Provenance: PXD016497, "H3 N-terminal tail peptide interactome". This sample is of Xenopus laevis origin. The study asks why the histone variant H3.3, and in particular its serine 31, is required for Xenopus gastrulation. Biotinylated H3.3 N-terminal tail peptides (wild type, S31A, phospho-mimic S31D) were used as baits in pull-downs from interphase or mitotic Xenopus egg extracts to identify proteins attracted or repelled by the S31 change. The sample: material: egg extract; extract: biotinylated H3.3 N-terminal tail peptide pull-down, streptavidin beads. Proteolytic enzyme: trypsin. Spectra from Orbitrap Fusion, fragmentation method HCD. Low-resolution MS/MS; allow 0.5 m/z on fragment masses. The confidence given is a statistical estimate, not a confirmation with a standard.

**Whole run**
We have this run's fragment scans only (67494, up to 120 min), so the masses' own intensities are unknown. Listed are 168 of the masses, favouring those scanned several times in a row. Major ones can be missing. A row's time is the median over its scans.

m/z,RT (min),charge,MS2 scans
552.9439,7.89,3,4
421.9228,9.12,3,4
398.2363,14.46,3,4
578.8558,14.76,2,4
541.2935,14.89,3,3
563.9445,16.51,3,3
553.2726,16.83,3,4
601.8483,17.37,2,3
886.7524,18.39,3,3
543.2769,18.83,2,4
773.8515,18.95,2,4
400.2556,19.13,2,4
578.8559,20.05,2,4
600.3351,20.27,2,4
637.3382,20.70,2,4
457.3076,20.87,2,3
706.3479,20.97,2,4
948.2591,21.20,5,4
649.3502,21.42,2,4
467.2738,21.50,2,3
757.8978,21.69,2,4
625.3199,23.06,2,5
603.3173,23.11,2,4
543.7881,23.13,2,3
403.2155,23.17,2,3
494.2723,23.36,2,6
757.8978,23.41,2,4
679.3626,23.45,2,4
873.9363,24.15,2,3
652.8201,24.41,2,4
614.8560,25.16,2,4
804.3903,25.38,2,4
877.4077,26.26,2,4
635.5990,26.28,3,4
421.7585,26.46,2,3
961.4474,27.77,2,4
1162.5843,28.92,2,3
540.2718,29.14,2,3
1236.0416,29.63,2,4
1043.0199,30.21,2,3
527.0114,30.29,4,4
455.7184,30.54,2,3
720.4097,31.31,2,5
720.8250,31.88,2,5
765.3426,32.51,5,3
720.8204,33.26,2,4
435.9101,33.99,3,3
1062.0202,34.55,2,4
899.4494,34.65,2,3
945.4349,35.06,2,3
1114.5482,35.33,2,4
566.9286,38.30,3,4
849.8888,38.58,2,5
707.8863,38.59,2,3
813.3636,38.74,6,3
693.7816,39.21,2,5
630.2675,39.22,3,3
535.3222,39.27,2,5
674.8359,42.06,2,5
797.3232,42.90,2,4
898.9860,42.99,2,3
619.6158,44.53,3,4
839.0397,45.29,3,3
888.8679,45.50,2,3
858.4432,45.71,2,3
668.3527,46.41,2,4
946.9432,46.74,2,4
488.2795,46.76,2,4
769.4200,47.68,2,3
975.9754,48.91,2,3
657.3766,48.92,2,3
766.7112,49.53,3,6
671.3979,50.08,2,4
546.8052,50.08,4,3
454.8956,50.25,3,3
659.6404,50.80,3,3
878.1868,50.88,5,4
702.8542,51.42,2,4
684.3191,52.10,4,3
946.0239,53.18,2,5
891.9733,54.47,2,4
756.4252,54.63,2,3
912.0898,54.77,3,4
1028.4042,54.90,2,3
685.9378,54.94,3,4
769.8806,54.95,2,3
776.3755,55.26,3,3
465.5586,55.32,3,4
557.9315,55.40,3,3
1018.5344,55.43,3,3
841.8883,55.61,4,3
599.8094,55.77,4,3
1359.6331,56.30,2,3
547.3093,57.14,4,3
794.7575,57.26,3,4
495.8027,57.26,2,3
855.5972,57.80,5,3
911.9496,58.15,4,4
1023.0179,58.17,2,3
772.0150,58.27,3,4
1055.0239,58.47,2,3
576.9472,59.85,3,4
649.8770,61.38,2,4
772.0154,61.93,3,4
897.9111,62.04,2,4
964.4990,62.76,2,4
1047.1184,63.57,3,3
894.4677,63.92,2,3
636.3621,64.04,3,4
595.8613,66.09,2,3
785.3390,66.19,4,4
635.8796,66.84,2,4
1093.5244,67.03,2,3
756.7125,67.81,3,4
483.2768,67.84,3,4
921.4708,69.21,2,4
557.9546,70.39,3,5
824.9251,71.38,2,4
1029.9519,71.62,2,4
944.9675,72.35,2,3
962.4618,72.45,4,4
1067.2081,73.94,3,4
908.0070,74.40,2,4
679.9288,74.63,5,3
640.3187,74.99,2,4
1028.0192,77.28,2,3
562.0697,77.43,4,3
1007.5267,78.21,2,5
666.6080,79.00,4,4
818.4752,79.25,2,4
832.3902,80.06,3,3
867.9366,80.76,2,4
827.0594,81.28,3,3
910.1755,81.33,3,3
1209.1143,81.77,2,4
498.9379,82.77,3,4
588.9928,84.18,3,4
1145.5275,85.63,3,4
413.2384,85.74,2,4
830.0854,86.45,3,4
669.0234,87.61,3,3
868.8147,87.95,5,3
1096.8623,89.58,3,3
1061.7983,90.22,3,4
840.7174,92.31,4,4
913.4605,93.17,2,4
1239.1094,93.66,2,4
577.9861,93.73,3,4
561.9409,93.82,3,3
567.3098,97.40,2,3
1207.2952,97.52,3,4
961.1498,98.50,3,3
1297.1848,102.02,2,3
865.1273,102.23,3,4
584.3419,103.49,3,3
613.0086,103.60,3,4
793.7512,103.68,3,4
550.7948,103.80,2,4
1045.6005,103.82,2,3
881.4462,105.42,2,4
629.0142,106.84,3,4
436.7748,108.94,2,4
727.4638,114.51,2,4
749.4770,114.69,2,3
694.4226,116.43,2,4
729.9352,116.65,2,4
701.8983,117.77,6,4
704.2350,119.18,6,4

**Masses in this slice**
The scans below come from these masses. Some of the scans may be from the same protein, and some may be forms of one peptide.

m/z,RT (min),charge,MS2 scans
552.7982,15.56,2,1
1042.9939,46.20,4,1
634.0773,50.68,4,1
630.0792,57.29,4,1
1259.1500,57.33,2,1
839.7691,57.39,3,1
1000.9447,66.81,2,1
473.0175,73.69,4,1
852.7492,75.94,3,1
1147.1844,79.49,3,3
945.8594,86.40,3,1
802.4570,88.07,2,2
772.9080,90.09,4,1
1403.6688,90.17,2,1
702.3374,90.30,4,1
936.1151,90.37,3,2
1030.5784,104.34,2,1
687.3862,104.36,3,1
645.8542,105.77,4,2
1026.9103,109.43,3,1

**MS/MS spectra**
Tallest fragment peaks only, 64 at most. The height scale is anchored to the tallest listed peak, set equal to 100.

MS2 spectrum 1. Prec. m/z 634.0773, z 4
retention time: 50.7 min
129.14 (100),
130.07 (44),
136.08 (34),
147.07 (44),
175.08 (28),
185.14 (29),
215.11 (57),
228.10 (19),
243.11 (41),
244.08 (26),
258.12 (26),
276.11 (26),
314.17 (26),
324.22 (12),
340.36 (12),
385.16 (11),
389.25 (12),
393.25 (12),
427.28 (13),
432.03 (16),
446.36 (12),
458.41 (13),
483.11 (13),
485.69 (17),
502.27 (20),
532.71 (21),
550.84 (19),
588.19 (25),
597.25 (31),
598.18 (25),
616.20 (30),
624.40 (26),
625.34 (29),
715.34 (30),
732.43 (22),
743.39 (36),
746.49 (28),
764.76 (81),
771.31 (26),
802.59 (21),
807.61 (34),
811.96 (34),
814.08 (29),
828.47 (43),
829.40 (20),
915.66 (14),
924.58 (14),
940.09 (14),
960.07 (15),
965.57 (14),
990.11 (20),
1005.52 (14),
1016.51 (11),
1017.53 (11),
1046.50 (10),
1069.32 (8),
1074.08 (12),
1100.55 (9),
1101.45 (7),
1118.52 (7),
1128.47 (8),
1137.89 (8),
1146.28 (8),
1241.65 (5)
Fragment assignments:
y1-H2O: 129.14
immonium Y: 136.08
y1: 147.07
a2: 215.11
b2: 243.11
y2-H2O: 258.12
y2: 276.11
b3: 314.17
y3: 389.25
b4: 427.28
y4: 502.27
y20+++: 764.76
y21+++: 807.61
y8: 828.47
y8 13C: 829.40
b16++: 924.58
y9: 965.57
y17++: 990.11
b9-NH3: 1005.52
b18++: 1016.51
y10: 1128.47
y20-NH3++: 1137.89
y20++: 1146.28
Leading candidate: IEALQTHDNHM[+15.9949]VYHAALALIEK (very high, 98%)

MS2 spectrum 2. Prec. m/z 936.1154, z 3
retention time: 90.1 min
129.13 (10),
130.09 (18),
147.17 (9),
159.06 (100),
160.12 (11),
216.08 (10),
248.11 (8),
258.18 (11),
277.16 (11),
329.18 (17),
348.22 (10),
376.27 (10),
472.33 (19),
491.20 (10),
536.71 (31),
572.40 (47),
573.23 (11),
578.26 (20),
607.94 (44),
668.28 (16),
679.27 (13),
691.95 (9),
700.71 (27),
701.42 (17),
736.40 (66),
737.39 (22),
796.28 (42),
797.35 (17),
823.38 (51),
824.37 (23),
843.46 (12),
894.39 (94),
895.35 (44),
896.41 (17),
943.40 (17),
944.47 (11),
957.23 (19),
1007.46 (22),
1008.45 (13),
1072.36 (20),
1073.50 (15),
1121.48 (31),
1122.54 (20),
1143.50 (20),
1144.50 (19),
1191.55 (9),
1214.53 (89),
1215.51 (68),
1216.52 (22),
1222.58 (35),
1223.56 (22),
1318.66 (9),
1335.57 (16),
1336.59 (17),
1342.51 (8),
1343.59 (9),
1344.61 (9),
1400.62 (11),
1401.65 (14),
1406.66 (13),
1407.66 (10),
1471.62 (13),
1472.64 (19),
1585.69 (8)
Fragment assignments:
y1-H2O: 129.13
y1-NH3: 130.09
y1: 147.17
immonium W: 159.06
y2: 248.11
y3: 376.27
b8++: 472.33
y4: 491.20
b9++: 536.71
b10++: 572.40
y5: 578.26
b11++: 607.94
b6 or y13++: 668.28
y6: 679.27
b12++: 700.71
y7 or b13++: 736.40
b7: 796.28
b7 13C: 797.35
y8: 823.38
y8 13C: 824.37
b15++: 843.46
y9: 894.39
y9 13C: 895.35
b8: 943.40
b8 13C: 944.47
b17++: 957.23
y10: 1007.46
y10 13C: 1008.45
b9: 1072.36
b9 13C: 1073.50
y11: 1121.48
y11 13C: 1122.54
b10: 1143.50
b11: 1214.53
b11 13C: 1215.51
y12: 1222.58
y12 13C: 1223.56
y13-NH3: 1318.66
y13: 1335.57
b12: 1400.62
y14: 1406.66
y14 13C: 1407.66
b13: 1471.62
Leading candidate: HDNSTLQFEAAWALTNIASGTSDQTK (very high, 99%)

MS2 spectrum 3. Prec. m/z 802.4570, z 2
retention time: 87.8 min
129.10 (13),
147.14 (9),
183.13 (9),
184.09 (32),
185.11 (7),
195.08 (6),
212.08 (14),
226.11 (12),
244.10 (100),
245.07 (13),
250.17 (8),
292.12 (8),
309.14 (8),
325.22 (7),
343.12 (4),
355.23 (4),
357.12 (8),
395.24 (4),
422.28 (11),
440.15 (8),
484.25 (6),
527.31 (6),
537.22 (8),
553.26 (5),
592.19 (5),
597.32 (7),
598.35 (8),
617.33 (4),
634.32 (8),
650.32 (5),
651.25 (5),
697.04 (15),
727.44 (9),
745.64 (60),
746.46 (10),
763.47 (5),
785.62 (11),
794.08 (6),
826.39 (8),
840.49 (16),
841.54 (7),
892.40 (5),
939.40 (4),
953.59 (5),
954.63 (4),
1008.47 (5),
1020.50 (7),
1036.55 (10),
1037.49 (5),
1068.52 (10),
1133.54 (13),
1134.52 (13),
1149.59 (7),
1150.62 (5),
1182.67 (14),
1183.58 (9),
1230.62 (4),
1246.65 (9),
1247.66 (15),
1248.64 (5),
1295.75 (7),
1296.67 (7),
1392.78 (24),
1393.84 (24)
Fragment assignments:
y1-H2O: 129.10
y1: 147.14
a2: 184.09
b2-NH3: 195.08
b2: 212.08
y2-H2O: 226.11
y2: 244.10
b3-NH3: 292.12
b3: 309.14
y7-H2O++: 355.23
y3: 357.12
b4: 422.28
y5: 527.31
y6: 598.35
b6-NH3: 634.32
b6: 651.25
y13++: 697.04
y7: 727.44
y14++: 745.64
y8: 840.49
y8 13C: 841.54
y9: 953.59
y10: 1068.52
y11: 1182.67
y11 13C: 1183.58
b12-NH3: 1230.62
b12: 1247.66
b12 13C: 1248.64
y12: 1295.75
y12 13C: 1296.67
y13: 1392.78
y13 13C: 1393.84
Leading candidate: NPPLNDIIEAGLIPK (very high, 99%)

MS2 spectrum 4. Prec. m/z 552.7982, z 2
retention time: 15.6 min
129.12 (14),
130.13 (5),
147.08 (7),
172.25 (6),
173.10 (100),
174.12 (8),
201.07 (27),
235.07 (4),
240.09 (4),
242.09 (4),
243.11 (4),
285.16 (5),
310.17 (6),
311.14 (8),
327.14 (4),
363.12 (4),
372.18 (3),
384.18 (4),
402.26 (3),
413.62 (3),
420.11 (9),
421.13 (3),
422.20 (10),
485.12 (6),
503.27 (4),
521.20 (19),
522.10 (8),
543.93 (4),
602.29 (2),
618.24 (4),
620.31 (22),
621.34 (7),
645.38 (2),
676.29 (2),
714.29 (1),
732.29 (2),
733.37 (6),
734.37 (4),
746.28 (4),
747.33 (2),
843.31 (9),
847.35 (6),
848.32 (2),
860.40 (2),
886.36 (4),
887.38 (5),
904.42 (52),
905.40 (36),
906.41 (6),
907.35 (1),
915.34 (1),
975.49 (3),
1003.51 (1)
Fragment assignments:
y1-H2O: 129.12
y1: 147.08
a2: 173.10
b2: 201.07
b3-H2O: 240.09
y3: 363.12
b4: 372.18
y4: 420.11
y4 13C: 421.13
b5: 485.12
y5-H2O: 503.27
y5: 521.20
y5 13C: 522.10
precursor-H2O++: 543.93
y6-H2O: 602.29
y6: 620.31
y6 13C: 621.34
y7: 733.37
b9: 843.31
y8: 847.35
y8 13C: 848.32
y9-H2O: 886.36
y9-NH3: 887.38
y9: 904.42
y9 13C: 905.40
y10: 1003.51
Leading candidate: TVGNIVTGTDK (very high, 99%)

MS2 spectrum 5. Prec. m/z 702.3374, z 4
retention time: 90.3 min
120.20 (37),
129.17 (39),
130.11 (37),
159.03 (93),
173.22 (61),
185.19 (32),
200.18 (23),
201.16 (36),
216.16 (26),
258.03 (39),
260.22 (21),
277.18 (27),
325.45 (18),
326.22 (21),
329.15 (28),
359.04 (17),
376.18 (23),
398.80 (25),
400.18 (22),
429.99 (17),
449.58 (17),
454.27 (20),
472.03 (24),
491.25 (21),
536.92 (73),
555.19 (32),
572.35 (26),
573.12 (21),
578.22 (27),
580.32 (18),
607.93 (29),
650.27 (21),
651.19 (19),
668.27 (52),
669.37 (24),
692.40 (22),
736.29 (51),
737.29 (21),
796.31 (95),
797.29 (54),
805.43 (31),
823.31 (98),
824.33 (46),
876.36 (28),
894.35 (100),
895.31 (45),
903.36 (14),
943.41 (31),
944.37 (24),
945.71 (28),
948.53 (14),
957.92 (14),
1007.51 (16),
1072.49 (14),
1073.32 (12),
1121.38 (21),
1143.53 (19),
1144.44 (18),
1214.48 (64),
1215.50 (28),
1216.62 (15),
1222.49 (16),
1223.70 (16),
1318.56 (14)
The same neutral mass as scan 2, in a different charge state and at about the same time. Recurring here: that scan's y3, y4, y5, y8, y9, y10, y11 and y12.
Fragment assignments:
immonium F: 120.20
immonium W: 159.03
y3: 376.18
b7++: 398.80
y4: 491.25
b9++: 536.92
b5: 555.19
b10++: 572.35
y5: 578.22
b11++: 607.93
b6-H2O: 650.27
b6 or y13++: 668.27
y7: 736.29
y7 13C: 737.29
b7: 796.31
b7 13C: 797.29
y8: 823.31
y8 13C: 824.33
y9-H2O: 876.36
y9: 894.35
y9 13C: 895.31
b8: 943.41
y10: 1007.51
b9: 1072.49
b9 13C: 1073.32
y11: 1121.38
b10: 1143.53
b11: 1214.48
b11 13C: 1215.50
y12: 1222.49
y13-NH3: 1318.56
Leading candidate: HDNSTLQFEAAWALTNIASGTSDQTK (very high, 99%)

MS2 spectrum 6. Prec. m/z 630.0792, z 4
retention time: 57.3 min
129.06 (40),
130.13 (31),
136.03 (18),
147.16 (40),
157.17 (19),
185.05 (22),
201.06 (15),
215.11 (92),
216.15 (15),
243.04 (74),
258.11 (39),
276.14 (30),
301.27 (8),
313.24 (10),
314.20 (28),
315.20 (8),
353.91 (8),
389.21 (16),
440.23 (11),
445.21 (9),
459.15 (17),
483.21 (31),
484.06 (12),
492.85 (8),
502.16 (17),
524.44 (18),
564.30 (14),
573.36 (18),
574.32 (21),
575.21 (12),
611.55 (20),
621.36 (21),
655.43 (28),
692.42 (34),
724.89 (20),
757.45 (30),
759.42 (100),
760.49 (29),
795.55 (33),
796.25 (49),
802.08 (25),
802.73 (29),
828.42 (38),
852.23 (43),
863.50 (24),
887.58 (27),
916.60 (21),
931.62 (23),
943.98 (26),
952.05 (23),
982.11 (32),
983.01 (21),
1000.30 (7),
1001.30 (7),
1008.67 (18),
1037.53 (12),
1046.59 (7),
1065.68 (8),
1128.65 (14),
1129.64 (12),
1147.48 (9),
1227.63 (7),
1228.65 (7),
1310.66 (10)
Compared with scan 1, this peptide measures about 15.99 Da lighter. The peaks in common include that scan's b2, b3, y1, y2, y3, y4, y8 and y10. Shifted by that mass, divided by the ion's charge: scan 1's b16++ to 916.60, b18++ to 1008.67, y17++ to 982.11, y20+++ to 759.42, y21+++ to 802.08.
Fragment assignments:
y1-H2O: 129.06
immonium Y: 136.03
y1: 147.16
a2: 215.11
b2: 243.04
y2: 276.14
b3: 314.20
y3: 389.21
y9++: 483.21
y4: 502.16
y5: 573.36
b16+++: 611.55
y16+++: 621.36
y7: 757.45
y20+++: 759.42
y21+++: 802.08
y8: 828.42
b16++: 916.60
y16++: 931.62
y17++: 982.11
b18-NH3++: 1000.30
b18++: 1008.67
y10: 1128.65
y10 13C: 1129.64
y11: 1227.63
Leading candidate: IEALQTHDNHMVYHAALALIEK (very high, 99%)

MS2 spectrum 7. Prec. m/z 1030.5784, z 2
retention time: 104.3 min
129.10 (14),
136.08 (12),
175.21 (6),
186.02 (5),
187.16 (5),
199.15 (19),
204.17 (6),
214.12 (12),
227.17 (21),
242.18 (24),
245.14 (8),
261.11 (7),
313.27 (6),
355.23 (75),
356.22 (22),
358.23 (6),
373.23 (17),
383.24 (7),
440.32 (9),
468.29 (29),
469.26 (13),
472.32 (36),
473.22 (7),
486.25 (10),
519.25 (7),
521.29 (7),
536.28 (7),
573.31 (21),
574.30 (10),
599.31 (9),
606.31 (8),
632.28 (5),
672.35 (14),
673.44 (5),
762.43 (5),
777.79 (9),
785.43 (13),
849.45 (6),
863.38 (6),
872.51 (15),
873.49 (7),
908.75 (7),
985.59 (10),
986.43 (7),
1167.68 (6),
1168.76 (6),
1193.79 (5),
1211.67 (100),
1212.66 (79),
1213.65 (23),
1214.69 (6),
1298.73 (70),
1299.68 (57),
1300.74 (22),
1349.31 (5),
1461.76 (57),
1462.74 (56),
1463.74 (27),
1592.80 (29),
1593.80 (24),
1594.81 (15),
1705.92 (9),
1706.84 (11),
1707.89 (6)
Fragment assignments:
immonium Y: 136.08
y1: 175.21
a2: 199.15
b2: 227.17
b3: 355.23
b3 13C: 356.22
y3-NH3: 358.23
a4: 440.32
b4: 468.29
y4: 472.32
y4 13C: 473.22
y5: 573.31
y5 13C: 574.30
b5: 599.31
y11++: 606.31
y6: 672.35
y6 13C: 673.44
b6: 762.43
y7: 785.43
b7: 849.45
y8: 872.51
y8 13C: 873.49
y9: 985.59
y9 13C: 986.43
y11-H2O: 1193.79
y11: 1211.67
y11 13C: 1212.66
y12: 1298.73
y12 13C: 1299.68
y13: 1461.76
y13 13C: 1462.74
y14: 1592.80
y14 13C: 1593.80
y15: 1705.92
y15 13C: 1706.84
Leading candidate: LIQLMYSPELSIVTPSLR (very high, 99%)

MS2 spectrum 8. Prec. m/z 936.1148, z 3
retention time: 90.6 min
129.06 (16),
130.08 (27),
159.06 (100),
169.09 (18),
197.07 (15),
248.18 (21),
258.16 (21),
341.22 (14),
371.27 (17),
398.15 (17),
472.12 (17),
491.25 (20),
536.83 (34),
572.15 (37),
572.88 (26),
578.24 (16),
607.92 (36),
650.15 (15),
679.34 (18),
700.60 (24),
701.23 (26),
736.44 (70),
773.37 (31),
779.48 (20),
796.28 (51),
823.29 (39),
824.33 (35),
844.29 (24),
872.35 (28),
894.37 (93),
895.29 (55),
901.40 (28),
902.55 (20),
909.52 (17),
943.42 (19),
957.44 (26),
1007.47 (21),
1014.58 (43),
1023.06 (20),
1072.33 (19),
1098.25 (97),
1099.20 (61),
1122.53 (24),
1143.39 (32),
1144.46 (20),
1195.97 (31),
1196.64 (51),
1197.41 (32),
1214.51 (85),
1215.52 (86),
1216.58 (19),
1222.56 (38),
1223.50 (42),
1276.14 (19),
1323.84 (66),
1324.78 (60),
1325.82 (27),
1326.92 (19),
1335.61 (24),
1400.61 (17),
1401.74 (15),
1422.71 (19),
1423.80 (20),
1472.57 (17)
Same precursor as scan 2. Shared peaks include that scan's y4, y5, y6, y8, y9, y10, y12 and y13.
Fragment assignments:
y1-H2O: 129.06
y1-NH3: 130.08
immonium W: 159.06
y2: 248.18
b8++: 472.12
y4: 491.25
b9++: 536.83
b10++: 572.15
y5: 578.24
b11++: 607.92
y6: 679.34
b12++: 701.23
b13++ or y7: 736.44
b7: 796.28
y8: 823.29
y9: 894.37
y9 13C: 895.29
b8: 943.42
b17++: 957.44
y10: 1007.47
b9: 1072.33
b10: 1143.39
b10 13C: 1144.46
b11: 1214.51
y12: 1222.56
y13: 1335.61
b12: 1400.61
b12 13C: 1401.74
Leading candidate: HDNSTLQFEAAWALTNIASGTSDQTK (very high, 99%)

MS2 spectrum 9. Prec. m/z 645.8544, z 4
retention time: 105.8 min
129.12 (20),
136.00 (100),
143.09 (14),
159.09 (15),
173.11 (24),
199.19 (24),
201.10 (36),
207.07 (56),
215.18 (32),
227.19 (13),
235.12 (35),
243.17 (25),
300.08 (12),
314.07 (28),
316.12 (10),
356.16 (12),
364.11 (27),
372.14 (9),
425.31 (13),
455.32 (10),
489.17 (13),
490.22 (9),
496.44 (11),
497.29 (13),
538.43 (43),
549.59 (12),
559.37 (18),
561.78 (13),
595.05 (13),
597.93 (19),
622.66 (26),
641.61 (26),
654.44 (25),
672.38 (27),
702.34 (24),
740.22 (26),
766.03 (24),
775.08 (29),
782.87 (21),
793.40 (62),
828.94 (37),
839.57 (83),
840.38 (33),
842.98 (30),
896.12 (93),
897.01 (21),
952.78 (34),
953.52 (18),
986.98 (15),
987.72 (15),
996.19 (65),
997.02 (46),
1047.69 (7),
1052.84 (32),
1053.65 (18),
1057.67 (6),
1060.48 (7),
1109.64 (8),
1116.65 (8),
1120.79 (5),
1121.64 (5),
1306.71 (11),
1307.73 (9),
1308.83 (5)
Fragment assignments:
y1-H2O: 129.12
immonium Y: 136.00
a2: 207.07
b2: 235.12
b3: 364.11
y16+++: 597.93
precursor-H2O++++: 641.61
y14-H2O++: 766.03
y14++: 775.08
y21+++: 782.87
y15++: 839.57
y16++: 896.12
y17++: 952.78
y18++: 996.19
y19++: 1052.84
y12: 1306.71
y12 13C: 1307.73
Leading candidate: YAELLSIIEELGKEIRPTYAGSK (very high, 99%)

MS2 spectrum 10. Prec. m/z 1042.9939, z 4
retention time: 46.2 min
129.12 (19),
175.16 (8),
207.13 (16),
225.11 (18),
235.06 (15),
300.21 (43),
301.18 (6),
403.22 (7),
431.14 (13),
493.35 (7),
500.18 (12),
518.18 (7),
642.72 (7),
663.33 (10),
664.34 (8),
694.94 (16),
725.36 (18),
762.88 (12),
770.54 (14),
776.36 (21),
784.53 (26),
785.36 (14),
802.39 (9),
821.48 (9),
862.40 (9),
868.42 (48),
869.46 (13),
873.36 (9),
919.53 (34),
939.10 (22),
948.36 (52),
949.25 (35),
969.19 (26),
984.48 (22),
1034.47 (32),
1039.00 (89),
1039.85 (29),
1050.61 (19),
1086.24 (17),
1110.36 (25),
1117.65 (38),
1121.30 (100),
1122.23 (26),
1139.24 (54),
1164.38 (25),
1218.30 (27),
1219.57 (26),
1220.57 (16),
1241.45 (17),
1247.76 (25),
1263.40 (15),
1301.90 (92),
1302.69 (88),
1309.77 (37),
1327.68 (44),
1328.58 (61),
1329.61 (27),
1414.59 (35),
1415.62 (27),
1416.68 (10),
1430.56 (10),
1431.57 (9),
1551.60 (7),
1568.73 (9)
Fragment assignments:
y1: 175.16
b2-H2O: 225.11
b3: 300.21
a4: 403.22
b4: 431.14
b5-H2O: 500.18
b5: 518.18
b6-H2O: 663.33
y6: 725.36
y14++: 776.36
b14++: 784.53
b16++ or y26+++: 868.42
y18++ or b27+++: 919.53
b28+++: 948.36
b18++: 969.19
y31+++: 1050.61
y33+++: 1121.30
y26++: 1301.90
b26++: 1309.77
y12: 1327.68
y13: 1414.59
y13 13C: 1415.62
y14: 1551.60
Leading candidate: [+42.0106]-SLGMSYKPNPNAQHPASNPGLQAGSAHSPSTSMVSTAQYR (high, 90%)

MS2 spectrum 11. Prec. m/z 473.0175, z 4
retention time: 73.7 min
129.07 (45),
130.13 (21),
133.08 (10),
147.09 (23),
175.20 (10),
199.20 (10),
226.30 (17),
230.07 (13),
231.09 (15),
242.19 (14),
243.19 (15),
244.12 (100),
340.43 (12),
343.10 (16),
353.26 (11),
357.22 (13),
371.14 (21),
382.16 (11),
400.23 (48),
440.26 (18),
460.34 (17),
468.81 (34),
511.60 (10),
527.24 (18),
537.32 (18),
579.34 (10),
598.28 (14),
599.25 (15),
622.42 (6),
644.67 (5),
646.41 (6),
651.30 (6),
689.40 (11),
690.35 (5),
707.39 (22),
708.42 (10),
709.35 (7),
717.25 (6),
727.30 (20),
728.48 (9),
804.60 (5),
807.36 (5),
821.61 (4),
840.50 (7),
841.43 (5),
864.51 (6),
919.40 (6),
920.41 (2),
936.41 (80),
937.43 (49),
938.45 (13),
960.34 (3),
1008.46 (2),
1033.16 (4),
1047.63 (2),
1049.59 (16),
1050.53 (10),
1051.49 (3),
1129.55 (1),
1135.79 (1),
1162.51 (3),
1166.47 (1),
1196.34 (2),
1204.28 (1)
Relative to scan 3, this peptide measures about 285.14 Da heavier. The peaks in common include scan 3's y1, y2, y3, y5, y6, y7 and y8. Shifted by that mass: that scan's b4 to 707.39 (b6 here), b6 to 936.41 (b8 here).
Fragment assignments:
y1-H2O: 129.07
y1: 147.09
y2: 244.12
y3: 357.22
b3-H2O: 382.16
b3: 400.23
y5: 527.24
y6: 598.28
b11++: 646.41
b6-H2O: 689.40
b6: 707.39
b6 13C: 708.42
y7: 727.30
y7 13C: 728.48
b7: 821.61
y8: 840.50
b8-NH3: 919.40
b8-NH3 13C: 920.41
b8: 936.41
b8 13C: 937.43
b9: 1049.59
b9 13C: 1050.53
b10: 1162.51
Leading candidate: ERNPPLNDIIEAGLIPK (very high, 99%)

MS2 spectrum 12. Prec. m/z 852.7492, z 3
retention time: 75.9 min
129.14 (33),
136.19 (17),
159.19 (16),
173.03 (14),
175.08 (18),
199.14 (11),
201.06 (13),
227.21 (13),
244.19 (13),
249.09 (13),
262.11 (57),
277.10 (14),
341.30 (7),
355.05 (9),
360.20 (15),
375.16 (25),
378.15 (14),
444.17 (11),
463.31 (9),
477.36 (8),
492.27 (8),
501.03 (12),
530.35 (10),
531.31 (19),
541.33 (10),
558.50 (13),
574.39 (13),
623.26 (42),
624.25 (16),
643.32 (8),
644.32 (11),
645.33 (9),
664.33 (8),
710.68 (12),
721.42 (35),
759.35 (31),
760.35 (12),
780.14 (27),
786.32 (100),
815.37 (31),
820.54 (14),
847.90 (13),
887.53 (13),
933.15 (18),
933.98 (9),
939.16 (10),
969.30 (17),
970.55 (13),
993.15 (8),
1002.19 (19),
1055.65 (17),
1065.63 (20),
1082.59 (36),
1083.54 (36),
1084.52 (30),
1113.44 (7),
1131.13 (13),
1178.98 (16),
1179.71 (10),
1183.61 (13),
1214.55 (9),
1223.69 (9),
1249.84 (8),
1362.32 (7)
Fragment assignments:
immonium W: 159.19
a2 or y3++: 173.03
y1: 175.08
b2: 201.06
y9++: 501.03
y5: 531.31
y10++: 558.50
y11++: 623.26
y6: 644.32
a6: 664.33
b12++: 721.42
y7: 759.35
y7 13C: 760.35
y20+++: 786.32
y21+++: 815.37
y8: 887.53
y16++: 933.15
y18++: 1065.63
y20++: 1178.98
Leading candidate: LSPEQHWDFTAEDLKDLGEIGR (very high, 99%)

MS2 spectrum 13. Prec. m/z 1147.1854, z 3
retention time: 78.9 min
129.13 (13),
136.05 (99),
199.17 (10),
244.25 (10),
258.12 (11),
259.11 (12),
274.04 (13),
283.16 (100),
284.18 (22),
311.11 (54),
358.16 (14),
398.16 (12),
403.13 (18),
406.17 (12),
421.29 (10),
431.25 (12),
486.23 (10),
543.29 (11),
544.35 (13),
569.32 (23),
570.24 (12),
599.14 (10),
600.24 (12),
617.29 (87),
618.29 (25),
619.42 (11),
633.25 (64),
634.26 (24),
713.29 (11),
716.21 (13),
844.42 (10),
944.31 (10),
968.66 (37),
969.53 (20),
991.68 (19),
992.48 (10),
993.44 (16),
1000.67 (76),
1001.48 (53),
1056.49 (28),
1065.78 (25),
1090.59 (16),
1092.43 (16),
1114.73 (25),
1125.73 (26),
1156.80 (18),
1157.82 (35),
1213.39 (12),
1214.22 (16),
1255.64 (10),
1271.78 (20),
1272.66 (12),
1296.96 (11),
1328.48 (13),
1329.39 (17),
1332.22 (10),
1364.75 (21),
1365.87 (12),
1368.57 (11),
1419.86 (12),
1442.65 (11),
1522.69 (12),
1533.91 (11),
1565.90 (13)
Fragment assignments:
y1-H2O: 129.13
immonium Y: 136.05
y2-NH3: 258.12
a2: 283.16
b2: 311.11
b3: 398.16
y3: 406.17
y5: 617.29
y5 13C: 618.29
b6: 713.29
y6: 716.21
y7: 844.42
y17++: 1000.67
y9: 1092.43
y21++: 1213.39
y10: 1255.64
y23++: 1328.48
y25-H2O++: 1419.86
Leading candidate: YFSGEEADDIALEPEM[+15.9949]GKDAYTFQVPNMQK (high, 90%)

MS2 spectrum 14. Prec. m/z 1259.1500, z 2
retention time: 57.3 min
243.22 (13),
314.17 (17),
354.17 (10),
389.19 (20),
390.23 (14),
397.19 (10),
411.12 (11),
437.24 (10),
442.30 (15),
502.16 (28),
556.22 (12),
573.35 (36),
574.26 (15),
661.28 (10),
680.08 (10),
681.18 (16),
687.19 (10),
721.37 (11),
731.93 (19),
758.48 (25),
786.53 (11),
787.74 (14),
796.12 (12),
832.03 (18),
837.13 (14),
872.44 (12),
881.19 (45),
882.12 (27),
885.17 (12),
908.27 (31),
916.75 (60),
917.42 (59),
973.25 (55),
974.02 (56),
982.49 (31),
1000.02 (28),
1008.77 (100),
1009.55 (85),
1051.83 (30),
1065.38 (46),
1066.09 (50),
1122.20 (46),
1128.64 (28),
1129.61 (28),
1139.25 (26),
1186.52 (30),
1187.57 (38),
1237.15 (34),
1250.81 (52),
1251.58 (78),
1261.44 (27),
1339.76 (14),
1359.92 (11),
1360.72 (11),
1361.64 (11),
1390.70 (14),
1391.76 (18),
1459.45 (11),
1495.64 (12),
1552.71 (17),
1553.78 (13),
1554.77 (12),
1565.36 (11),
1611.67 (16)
The same neutral mass as scan 6, at another charge and at about the same time. Shared peaks include that scan's b2, b3, b18++, y3, y4, y5, y10 and y17++.
Fragment assignments:
b2: 243.22
b3: 314.17
y3: 389.19
y4: 502.16
y5-NH3: 556.22
y5: 573.35
y5 13C: 574.26
y12++: 680.08
b15++: 881.19
b8: 908.27
y17++: 982.49
b18++: 1008.77
y10: 1128.64
y13: 1495.64
b13: 1552.71
b13 13C: 1553.78
Leading candidate: IEALQTHDNHMVYHAALALIEK (very high, 99%)

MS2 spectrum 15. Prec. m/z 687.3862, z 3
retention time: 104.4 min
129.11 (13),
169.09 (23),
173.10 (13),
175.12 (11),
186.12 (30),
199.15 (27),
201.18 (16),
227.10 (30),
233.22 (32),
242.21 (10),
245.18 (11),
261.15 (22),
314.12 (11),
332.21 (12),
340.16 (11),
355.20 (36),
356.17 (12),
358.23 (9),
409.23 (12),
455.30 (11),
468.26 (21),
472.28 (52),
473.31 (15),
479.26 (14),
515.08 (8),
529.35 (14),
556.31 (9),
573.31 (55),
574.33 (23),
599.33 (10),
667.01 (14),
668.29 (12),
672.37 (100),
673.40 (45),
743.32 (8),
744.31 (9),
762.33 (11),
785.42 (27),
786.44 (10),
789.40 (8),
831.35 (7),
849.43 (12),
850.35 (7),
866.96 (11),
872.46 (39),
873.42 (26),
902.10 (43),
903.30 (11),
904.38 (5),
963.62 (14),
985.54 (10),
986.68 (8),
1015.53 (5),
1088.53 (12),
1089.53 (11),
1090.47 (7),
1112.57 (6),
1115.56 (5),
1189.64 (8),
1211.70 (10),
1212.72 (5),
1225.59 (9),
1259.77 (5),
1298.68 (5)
The same neutral mass as scan 7, in a different charge state and at about the same time. Recurring here: scan 7's y4, y5, y6, y7, y8, y9, y11 and y12.
Fragment assignments:
y1: 175.12
a2: 199.15
b2: 227.10
b3: 355.20
b3 13C: 356.17
y3-NH3: 358.23
y4-NH3: 455.30
b4: 468.26
y4: 472.28
y4 13C: 473.31
b9-H2O++: 529.35
y5-NH3: 556.31
y5: 573.31
y5 13C: 574.33
b5: 599.33
y6: 672.37
y6 13C: 673.40
b13++ or b6-H2O: 744.31
b6: 762.33
y7: 785.42
y7 13C: 786.44
b7-H2O: 831.35
b7: 849.43
b7 13C: 850.35
y8: 872.46
y8 13C: 873.42
y9: 985.54
y9 13C: 986.68
y11: 1211.70
y11 13C: 1212.72
y12: 1298.68
Leading candidate: LIQLMYSPELSIVTPSLR (very high, 99%)

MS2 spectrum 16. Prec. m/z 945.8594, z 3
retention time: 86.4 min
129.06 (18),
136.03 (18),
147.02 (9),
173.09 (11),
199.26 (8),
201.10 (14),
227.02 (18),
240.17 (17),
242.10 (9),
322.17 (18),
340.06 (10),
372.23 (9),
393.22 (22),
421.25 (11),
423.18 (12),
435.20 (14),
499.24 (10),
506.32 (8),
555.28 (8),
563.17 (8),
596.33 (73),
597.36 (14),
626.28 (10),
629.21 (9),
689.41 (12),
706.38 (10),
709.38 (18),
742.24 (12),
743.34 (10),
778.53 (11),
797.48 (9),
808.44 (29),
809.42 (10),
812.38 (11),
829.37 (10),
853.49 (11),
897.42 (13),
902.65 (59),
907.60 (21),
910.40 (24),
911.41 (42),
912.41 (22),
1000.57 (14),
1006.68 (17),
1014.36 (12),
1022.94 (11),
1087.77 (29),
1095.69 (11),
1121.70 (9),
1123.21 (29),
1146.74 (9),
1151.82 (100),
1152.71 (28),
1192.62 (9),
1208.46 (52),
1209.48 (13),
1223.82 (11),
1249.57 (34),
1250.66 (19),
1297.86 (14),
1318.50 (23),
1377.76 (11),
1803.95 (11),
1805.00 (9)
Fragment assignments:
immonium Y: 136.03
a2: 173.09
b2: 201.10
b3-H2O: 240.17
a4: 393.22
b4: 421.25
y5: 499.24
a5: 506.32
a6: 563.17
y6: 596.33
y6 13C: 597.36
y14++: 689.41
y7: 709.38
y8: 808.44
y8 13C: 809.42
y18++: 902.65
y9: 907.60
y10: 1006.68
y20++: 1022.94
y21++: 1087.77
y11: 1121.70
y22++: 1123.21
y23++: 1151.82
y12: 1192.62
y24++: 1208.46
y13: 1249.57
y13 13C: 1250.66
y26++: 1318.50
y14: 1377.76
y18: 1803.95
y18 13C: 1805.00
Leading candidate: VTGYLGAEQLPESLKGADVVVIPAGVPR (very high, 99%)

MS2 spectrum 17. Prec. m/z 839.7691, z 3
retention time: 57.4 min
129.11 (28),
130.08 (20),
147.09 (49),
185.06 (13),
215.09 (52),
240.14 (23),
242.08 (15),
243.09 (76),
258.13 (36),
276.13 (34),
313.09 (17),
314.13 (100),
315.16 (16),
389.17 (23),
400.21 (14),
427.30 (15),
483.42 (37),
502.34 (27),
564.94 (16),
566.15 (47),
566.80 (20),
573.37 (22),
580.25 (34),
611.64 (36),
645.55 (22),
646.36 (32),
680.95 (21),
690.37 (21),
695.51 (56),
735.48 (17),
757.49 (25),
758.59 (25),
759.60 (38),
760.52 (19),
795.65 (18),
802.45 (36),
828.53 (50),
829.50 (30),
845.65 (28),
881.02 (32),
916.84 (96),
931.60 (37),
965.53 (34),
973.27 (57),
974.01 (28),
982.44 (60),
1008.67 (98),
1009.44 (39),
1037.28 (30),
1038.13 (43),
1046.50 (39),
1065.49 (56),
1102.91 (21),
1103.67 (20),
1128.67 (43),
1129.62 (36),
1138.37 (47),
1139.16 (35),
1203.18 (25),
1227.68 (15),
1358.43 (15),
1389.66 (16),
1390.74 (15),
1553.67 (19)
The same neutral mass as scan 14, at another charge and at about the same time. Recurring here: scan 14's b3, b15++, b18++, y3, y4, y5, y10 and y17++.
Fragment assignments:
y1-H2O: 129.11
y1: 147.09
a2: 215.09
b2: 243.09
y2: 276.13
b3: 314.13
y3: 389.17
b4: 427.30
y9++: 483.42
y4: 502.34
y10++: 564.94
y5: 573.37
b10++: 580.25
b16+++: 611.64
b12++: 695.51
y19+++: 735.48
y7: 757.49
y21+++: 802.45
y8: 828.53
y8 13C: 829.50
b14++: 845.65
b15++: 881.02
b16++: 916.84
y16++: 931.60
y9: 965.53
b17++: 973.27
y17++: 982.44
b18++: 1008.67
y18++: 1046.50
b19++: 1065.49
y19++: 1102.91
y10: 1128.67
y10 13C: 1129.62
y20++: 1138.37
y11: 1227.68
b12: 1389.66
b12 13C: 1390.74
Leading candidate: IEALQTHDNHMVYHAALALIEK (very high, 99%)

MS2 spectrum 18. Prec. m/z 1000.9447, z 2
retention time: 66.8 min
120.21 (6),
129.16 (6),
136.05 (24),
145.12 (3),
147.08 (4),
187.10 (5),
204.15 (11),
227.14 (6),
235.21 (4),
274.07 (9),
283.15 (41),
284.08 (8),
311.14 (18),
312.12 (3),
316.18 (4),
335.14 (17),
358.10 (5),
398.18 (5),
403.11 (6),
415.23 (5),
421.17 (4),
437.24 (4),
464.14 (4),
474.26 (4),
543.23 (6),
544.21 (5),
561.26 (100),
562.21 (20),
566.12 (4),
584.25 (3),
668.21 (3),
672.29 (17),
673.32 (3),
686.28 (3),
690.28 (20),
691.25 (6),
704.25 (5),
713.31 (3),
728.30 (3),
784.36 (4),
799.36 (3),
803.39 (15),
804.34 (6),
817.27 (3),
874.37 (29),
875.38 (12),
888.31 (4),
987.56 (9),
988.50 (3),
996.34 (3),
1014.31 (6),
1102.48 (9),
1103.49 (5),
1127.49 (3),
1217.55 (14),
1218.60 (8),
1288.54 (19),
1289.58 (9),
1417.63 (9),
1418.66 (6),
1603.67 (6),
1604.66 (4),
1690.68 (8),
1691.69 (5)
Relative to scan 13, the neutral mass is about 1438.66 Da lighter. The peaks in common include that scan's b2, b3 and b6.
Fragment assignments:
y1-H2O: 129.16
y1: 147.08
y2-NH3: 187.10
y2: 204.15
a2: 283.15
b2: 311.14
y3: 335.14
b3: 398.18
b4-H2O: 437.24
y4: 464.14
y5-H2O: 543.23
y5: 561.26
y5 13C: 562.21
b5-H2O: 566.12
b5: 584.25
y6-H2O: 672.29
y6: 690.28
y6 13C: 691.25
b6: 713.31
b7: 784.36
y7: 803.39
y7 13C: 804.34
y8: 874.37
y8 13C: 875.38
y9: 987.56
y9 13C: 988.50
b9-H2O: 996.34
b9: 1014.31
y10: 1102.48
y10 13C: 1103.49
b10: 1127.49
y11: 1217.55
y11 13C: 1218.60
y12: 1288.54
y12 13C: 1289.58
y13: 1417.63
y13 13C: 1418.66
y15: 1603.67
y15 13C: 1604.66
y16: 1690.68
y16 13C: 1691.69
Leading candidate: YFSGEEADDIALEPEMGK (very high, 99%)

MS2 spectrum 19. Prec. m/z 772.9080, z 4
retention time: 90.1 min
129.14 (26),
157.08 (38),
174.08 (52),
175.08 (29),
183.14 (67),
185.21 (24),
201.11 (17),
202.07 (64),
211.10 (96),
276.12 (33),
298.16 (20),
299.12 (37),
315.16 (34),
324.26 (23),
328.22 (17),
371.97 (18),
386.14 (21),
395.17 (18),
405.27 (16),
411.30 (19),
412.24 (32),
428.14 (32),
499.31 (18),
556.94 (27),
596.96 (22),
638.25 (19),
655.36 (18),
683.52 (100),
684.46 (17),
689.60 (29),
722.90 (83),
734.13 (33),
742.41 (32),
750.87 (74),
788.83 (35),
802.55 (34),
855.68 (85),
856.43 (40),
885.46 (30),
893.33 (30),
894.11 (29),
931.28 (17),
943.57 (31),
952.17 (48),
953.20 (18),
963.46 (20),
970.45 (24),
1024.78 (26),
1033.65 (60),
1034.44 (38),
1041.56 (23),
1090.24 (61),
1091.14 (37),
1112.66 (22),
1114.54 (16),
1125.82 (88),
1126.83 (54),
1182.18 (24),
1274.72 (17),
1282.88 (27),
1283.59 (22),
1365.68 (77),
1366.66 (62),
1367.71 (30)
Fragment assignments:
y1-H2O: 157.08
a2: 174.08
y1: 175.08
b2: 202.07
y2: 276.12
b3: 299.12
y5++: 328.22
y6++: 371.97
b4-NH3: 395.17
y3: 405.27
b4: 412.24
y10++: 556.94
y17+++: 596.96
y5-NH3: 638.25
y5: 655.36
y19+++: 689.60
y14++: 734.13
y6: 742.41
y21+++: 750.87
y15++: 802.55
y25+++: 893.33
y18++: 952.17
y27+++: 963.46
y8: 970.45
b20++: 1024.78
y19++: 1033.65
y9: 1041.56
y20++: 1090.24
y10: 1112.66
y21++: 1125.82
y22++: 1182.18
y24++: 1282.88
b12-H2O: 1283.59
y13: 1365.68
y13 13C: 1366.66
Leading candidate: NSPLISNLALYDIAHTPGVAADLSHIETR (very high, 99%)

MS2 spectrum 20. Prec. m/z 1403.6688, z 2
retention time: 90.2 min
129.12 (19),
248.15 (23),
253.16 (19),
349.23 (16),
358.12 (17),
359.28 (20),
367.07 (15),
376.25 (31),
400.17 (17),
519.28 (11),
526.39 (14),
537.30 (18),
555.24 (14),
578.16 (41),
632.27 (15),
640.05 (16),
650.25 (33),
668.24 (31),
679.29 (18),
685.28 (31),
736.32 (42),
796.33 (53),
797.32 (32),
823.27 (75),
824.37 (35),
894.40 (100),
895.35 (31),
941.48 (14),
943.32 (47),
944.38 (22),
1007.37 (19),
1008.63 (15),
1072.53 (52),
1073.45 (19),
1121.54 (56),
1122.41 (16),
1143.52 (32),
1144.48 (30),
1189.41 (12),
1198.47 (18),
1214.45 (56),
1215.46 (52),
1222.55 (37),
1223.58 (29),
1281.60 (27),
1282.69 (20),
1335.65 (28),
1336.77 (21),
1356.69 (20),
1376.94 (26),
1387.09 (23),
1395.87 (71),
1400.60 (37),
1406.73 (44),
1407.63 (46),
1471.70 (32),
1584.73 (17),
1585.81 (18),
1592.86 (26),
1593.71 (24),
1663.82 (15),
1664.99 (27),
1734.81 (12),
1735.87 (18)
Same neutral mass as scan 8, in a different charge state and at about the same time. The peaks in common include that scan's y2, y5, y6, y8, y9, y10, y12 and y13.
Fragment assignments:
y1-H2O: 129.12
y2: 248.15
b2: 253.16
b3-H2O: 349.23
y3-H2O: 358.12
b3: 367.07
y3: 376.25
b5-H2O: 537.30
b5: 555.24
y5: 578.16
b6-H2O: 650.25
b6: 668.24
y6: 679.29
y7: 736.32
b7: 796.33
b7 13C: 797.32
y8: 823.27
y8 13C: 824.37
y9: 894.40
y9 13C: 895.35
b8: 943.32
b8 13C: 944.38
y10: 1007.37
b9: 1072.53
b9 13C: 1073.45
y11: 1121.54
y11 13C: 1122.41
b10: 1143.52
b11: 1214.45
b11 13C: 1215.46
y12: 1222.55
y12 13C: 1223.58
y13: 1335.65
y13 13C: 1336.77
b12: 1400.60
y14: 1406.73
y14 13C: 1407.63
b13: 1471.70
b14: 1584.73
b14 13C: 1585.81
y15: 1592.86
y15 13C: 1593.71
y16: 1663.82
y17: 1734.81
Leading candidate: HDNSTLQFEAAWALTNIASGTSDQTK (very high, 99%)

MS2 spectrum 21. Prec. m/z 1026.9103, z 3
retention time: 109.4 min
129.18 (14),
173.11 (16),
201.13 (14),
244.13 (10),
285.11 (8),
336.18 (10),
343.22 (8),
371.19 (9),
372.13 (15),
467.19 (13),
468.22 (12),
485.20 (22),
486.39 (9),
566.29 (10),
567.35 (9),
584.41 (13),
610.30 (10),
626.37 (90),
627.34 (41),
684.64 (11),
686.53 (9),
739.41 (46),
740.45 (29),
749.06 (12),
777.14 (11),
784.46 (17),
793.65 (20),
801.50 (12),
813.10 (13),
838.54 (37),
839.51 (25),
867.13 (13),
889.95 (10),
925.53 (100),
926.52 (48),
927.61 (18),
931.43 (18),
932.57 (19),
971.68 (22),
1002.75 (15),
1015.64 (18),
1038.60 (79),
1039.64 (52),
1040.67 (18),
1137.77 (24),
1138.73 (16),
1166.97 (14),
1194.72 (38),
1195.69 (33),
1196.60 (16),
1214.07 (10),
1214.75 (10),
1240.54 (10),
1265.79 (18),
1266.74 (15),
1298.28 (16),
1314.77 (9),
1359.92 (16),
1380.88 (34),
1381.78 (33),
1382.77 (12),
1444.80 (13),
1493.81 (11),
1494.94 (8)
Relative to scan 4, the neutral mass is about 1974.13 Da heavier. Recurring here: scan 4's b2, b4 and b5.
Fragment assignments:
a2: 173.11
b2: 201.13
b4: 372.13
b5-H2O: 467.19
b5: 485.20
b5 13C: 486.39
b6-H2O: 566.29
b6: 584.41
y5: 626.37
y5 13C: 627.34
y6: 739.41
b15-H2O++: 749.06
b16-H2O++: 784.46
b16++: 793.65
y7: 838.54
y7 13C: 839.51
y8: 925.53
y8 13C: 926.52
b20++: 971.68
y9: 1038.60
y9 13C: 1039.64
y10: 1137.77
y10 13C: 1138.73
y11: 1194.72
y11 13C: 1195.69
b12: 1214.75
y12: 1265.79
y12 13C: 1266.74
y13: 1380.88
y13 13C: 1381.78
y14: 1493.81
y14 13C: 1494.94
Leading candidate: TVGNIVTGTDKQTQAAIDAGVLSVLPQLLR (very high, 99%)

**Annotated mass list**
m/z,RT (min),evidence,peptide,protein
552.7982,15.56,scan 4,TVGNIVTGTDK,kpna1 (or a close relative)
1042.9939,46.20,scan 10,[+42.0106]-SLGMSYKPNPNAQHPASNPGLQAGSAHSPSTSMVSTAQYR,cdk2ap1.S
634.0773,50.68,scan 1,IEALQTHDNHM[+15.9949]VYHAALALIEK,kpna1
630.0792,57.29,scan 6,IEALQTHDNHMVYHAALALIEK,kpna1
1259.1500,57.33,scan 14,IEALQTHDNHMVYHAALALIEK,kpna1
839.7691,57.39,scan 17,IEALQTHDNHMVYHAALALIEK,kpna1
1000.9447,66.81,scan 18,YFSGEEADDIALEPEMGK,kpna1
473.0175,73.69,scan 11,ERNPPLNDIIEAGLIPK,kpna1 (or a close relative)
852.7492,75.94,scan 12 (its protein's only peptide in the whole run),LSPEQHWDFTAEDLKDLGEIGR,map2k2 (rests on one peptide)
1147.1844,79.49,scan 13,YFSGEEADDIALEPEM[+15.9949]GKDAYTFQVPNMQK,kpna1
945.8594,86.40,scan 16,VTGYLGAEQLPESLKGADVVVIPAGVPR,mdh2.S
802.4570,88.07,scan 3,NPPLNDIIEAGLIPK,kpna1 (or a close relative)
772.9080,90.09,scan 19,NSPLISNLALYDIAHTPGVAADLSHIETR,mdh2.S
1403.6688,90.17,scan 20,HDNSTLQFEAAWALTNIASGTSDQTK,kpna1
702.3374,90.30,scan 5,HDNSTLQFEAAWALTNIASGTSDQTK,kpna1
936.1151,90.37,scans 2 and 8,HDNSTLQFEAAWALTNIASGTSDQTK,kpna1
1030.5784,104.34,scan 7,LIQLMYSPELSIVTPSLR,kpna1
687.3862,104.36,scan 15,LIQLMYSPELSIVTPSLR,kpna1
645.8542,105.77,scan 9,YAELLSIIEELGKEIRPTYAGSK,cdk2ap1.S
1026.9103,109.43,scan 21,TVGNIVTGTDKQTQAAIDAGVLSVLPQLLR,kpna1 (or a close relative)

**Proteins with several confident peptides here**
- Scans 1, 2, 3, 4, 5, 6, 7, 8, 11, 13, 14, 15, 17, 18, 20 and 21: 9 peptides of Importin subunit alpha-5 (kpna1, P52170). These scans cover residues 104-120, 128-153, 291-338 and 466-517 of its 522 residues. 4 of the peptides could also come from a close relative.
- Scans 9 and 10: 2 peptides of Cyclin-dependent kinase 2-associated protein 1 isoform X1 (cdk2ap1.S, A0A1L8HQM6). These scans cover residues 2-41 and 68-90 of its 120 residues.
- Scans 16 and 19: 2 peptides of Malate dehydrogenase (mdh2.S, Q6GR58). These scans cover residues 46-74 and 77-104 of its 338 residues.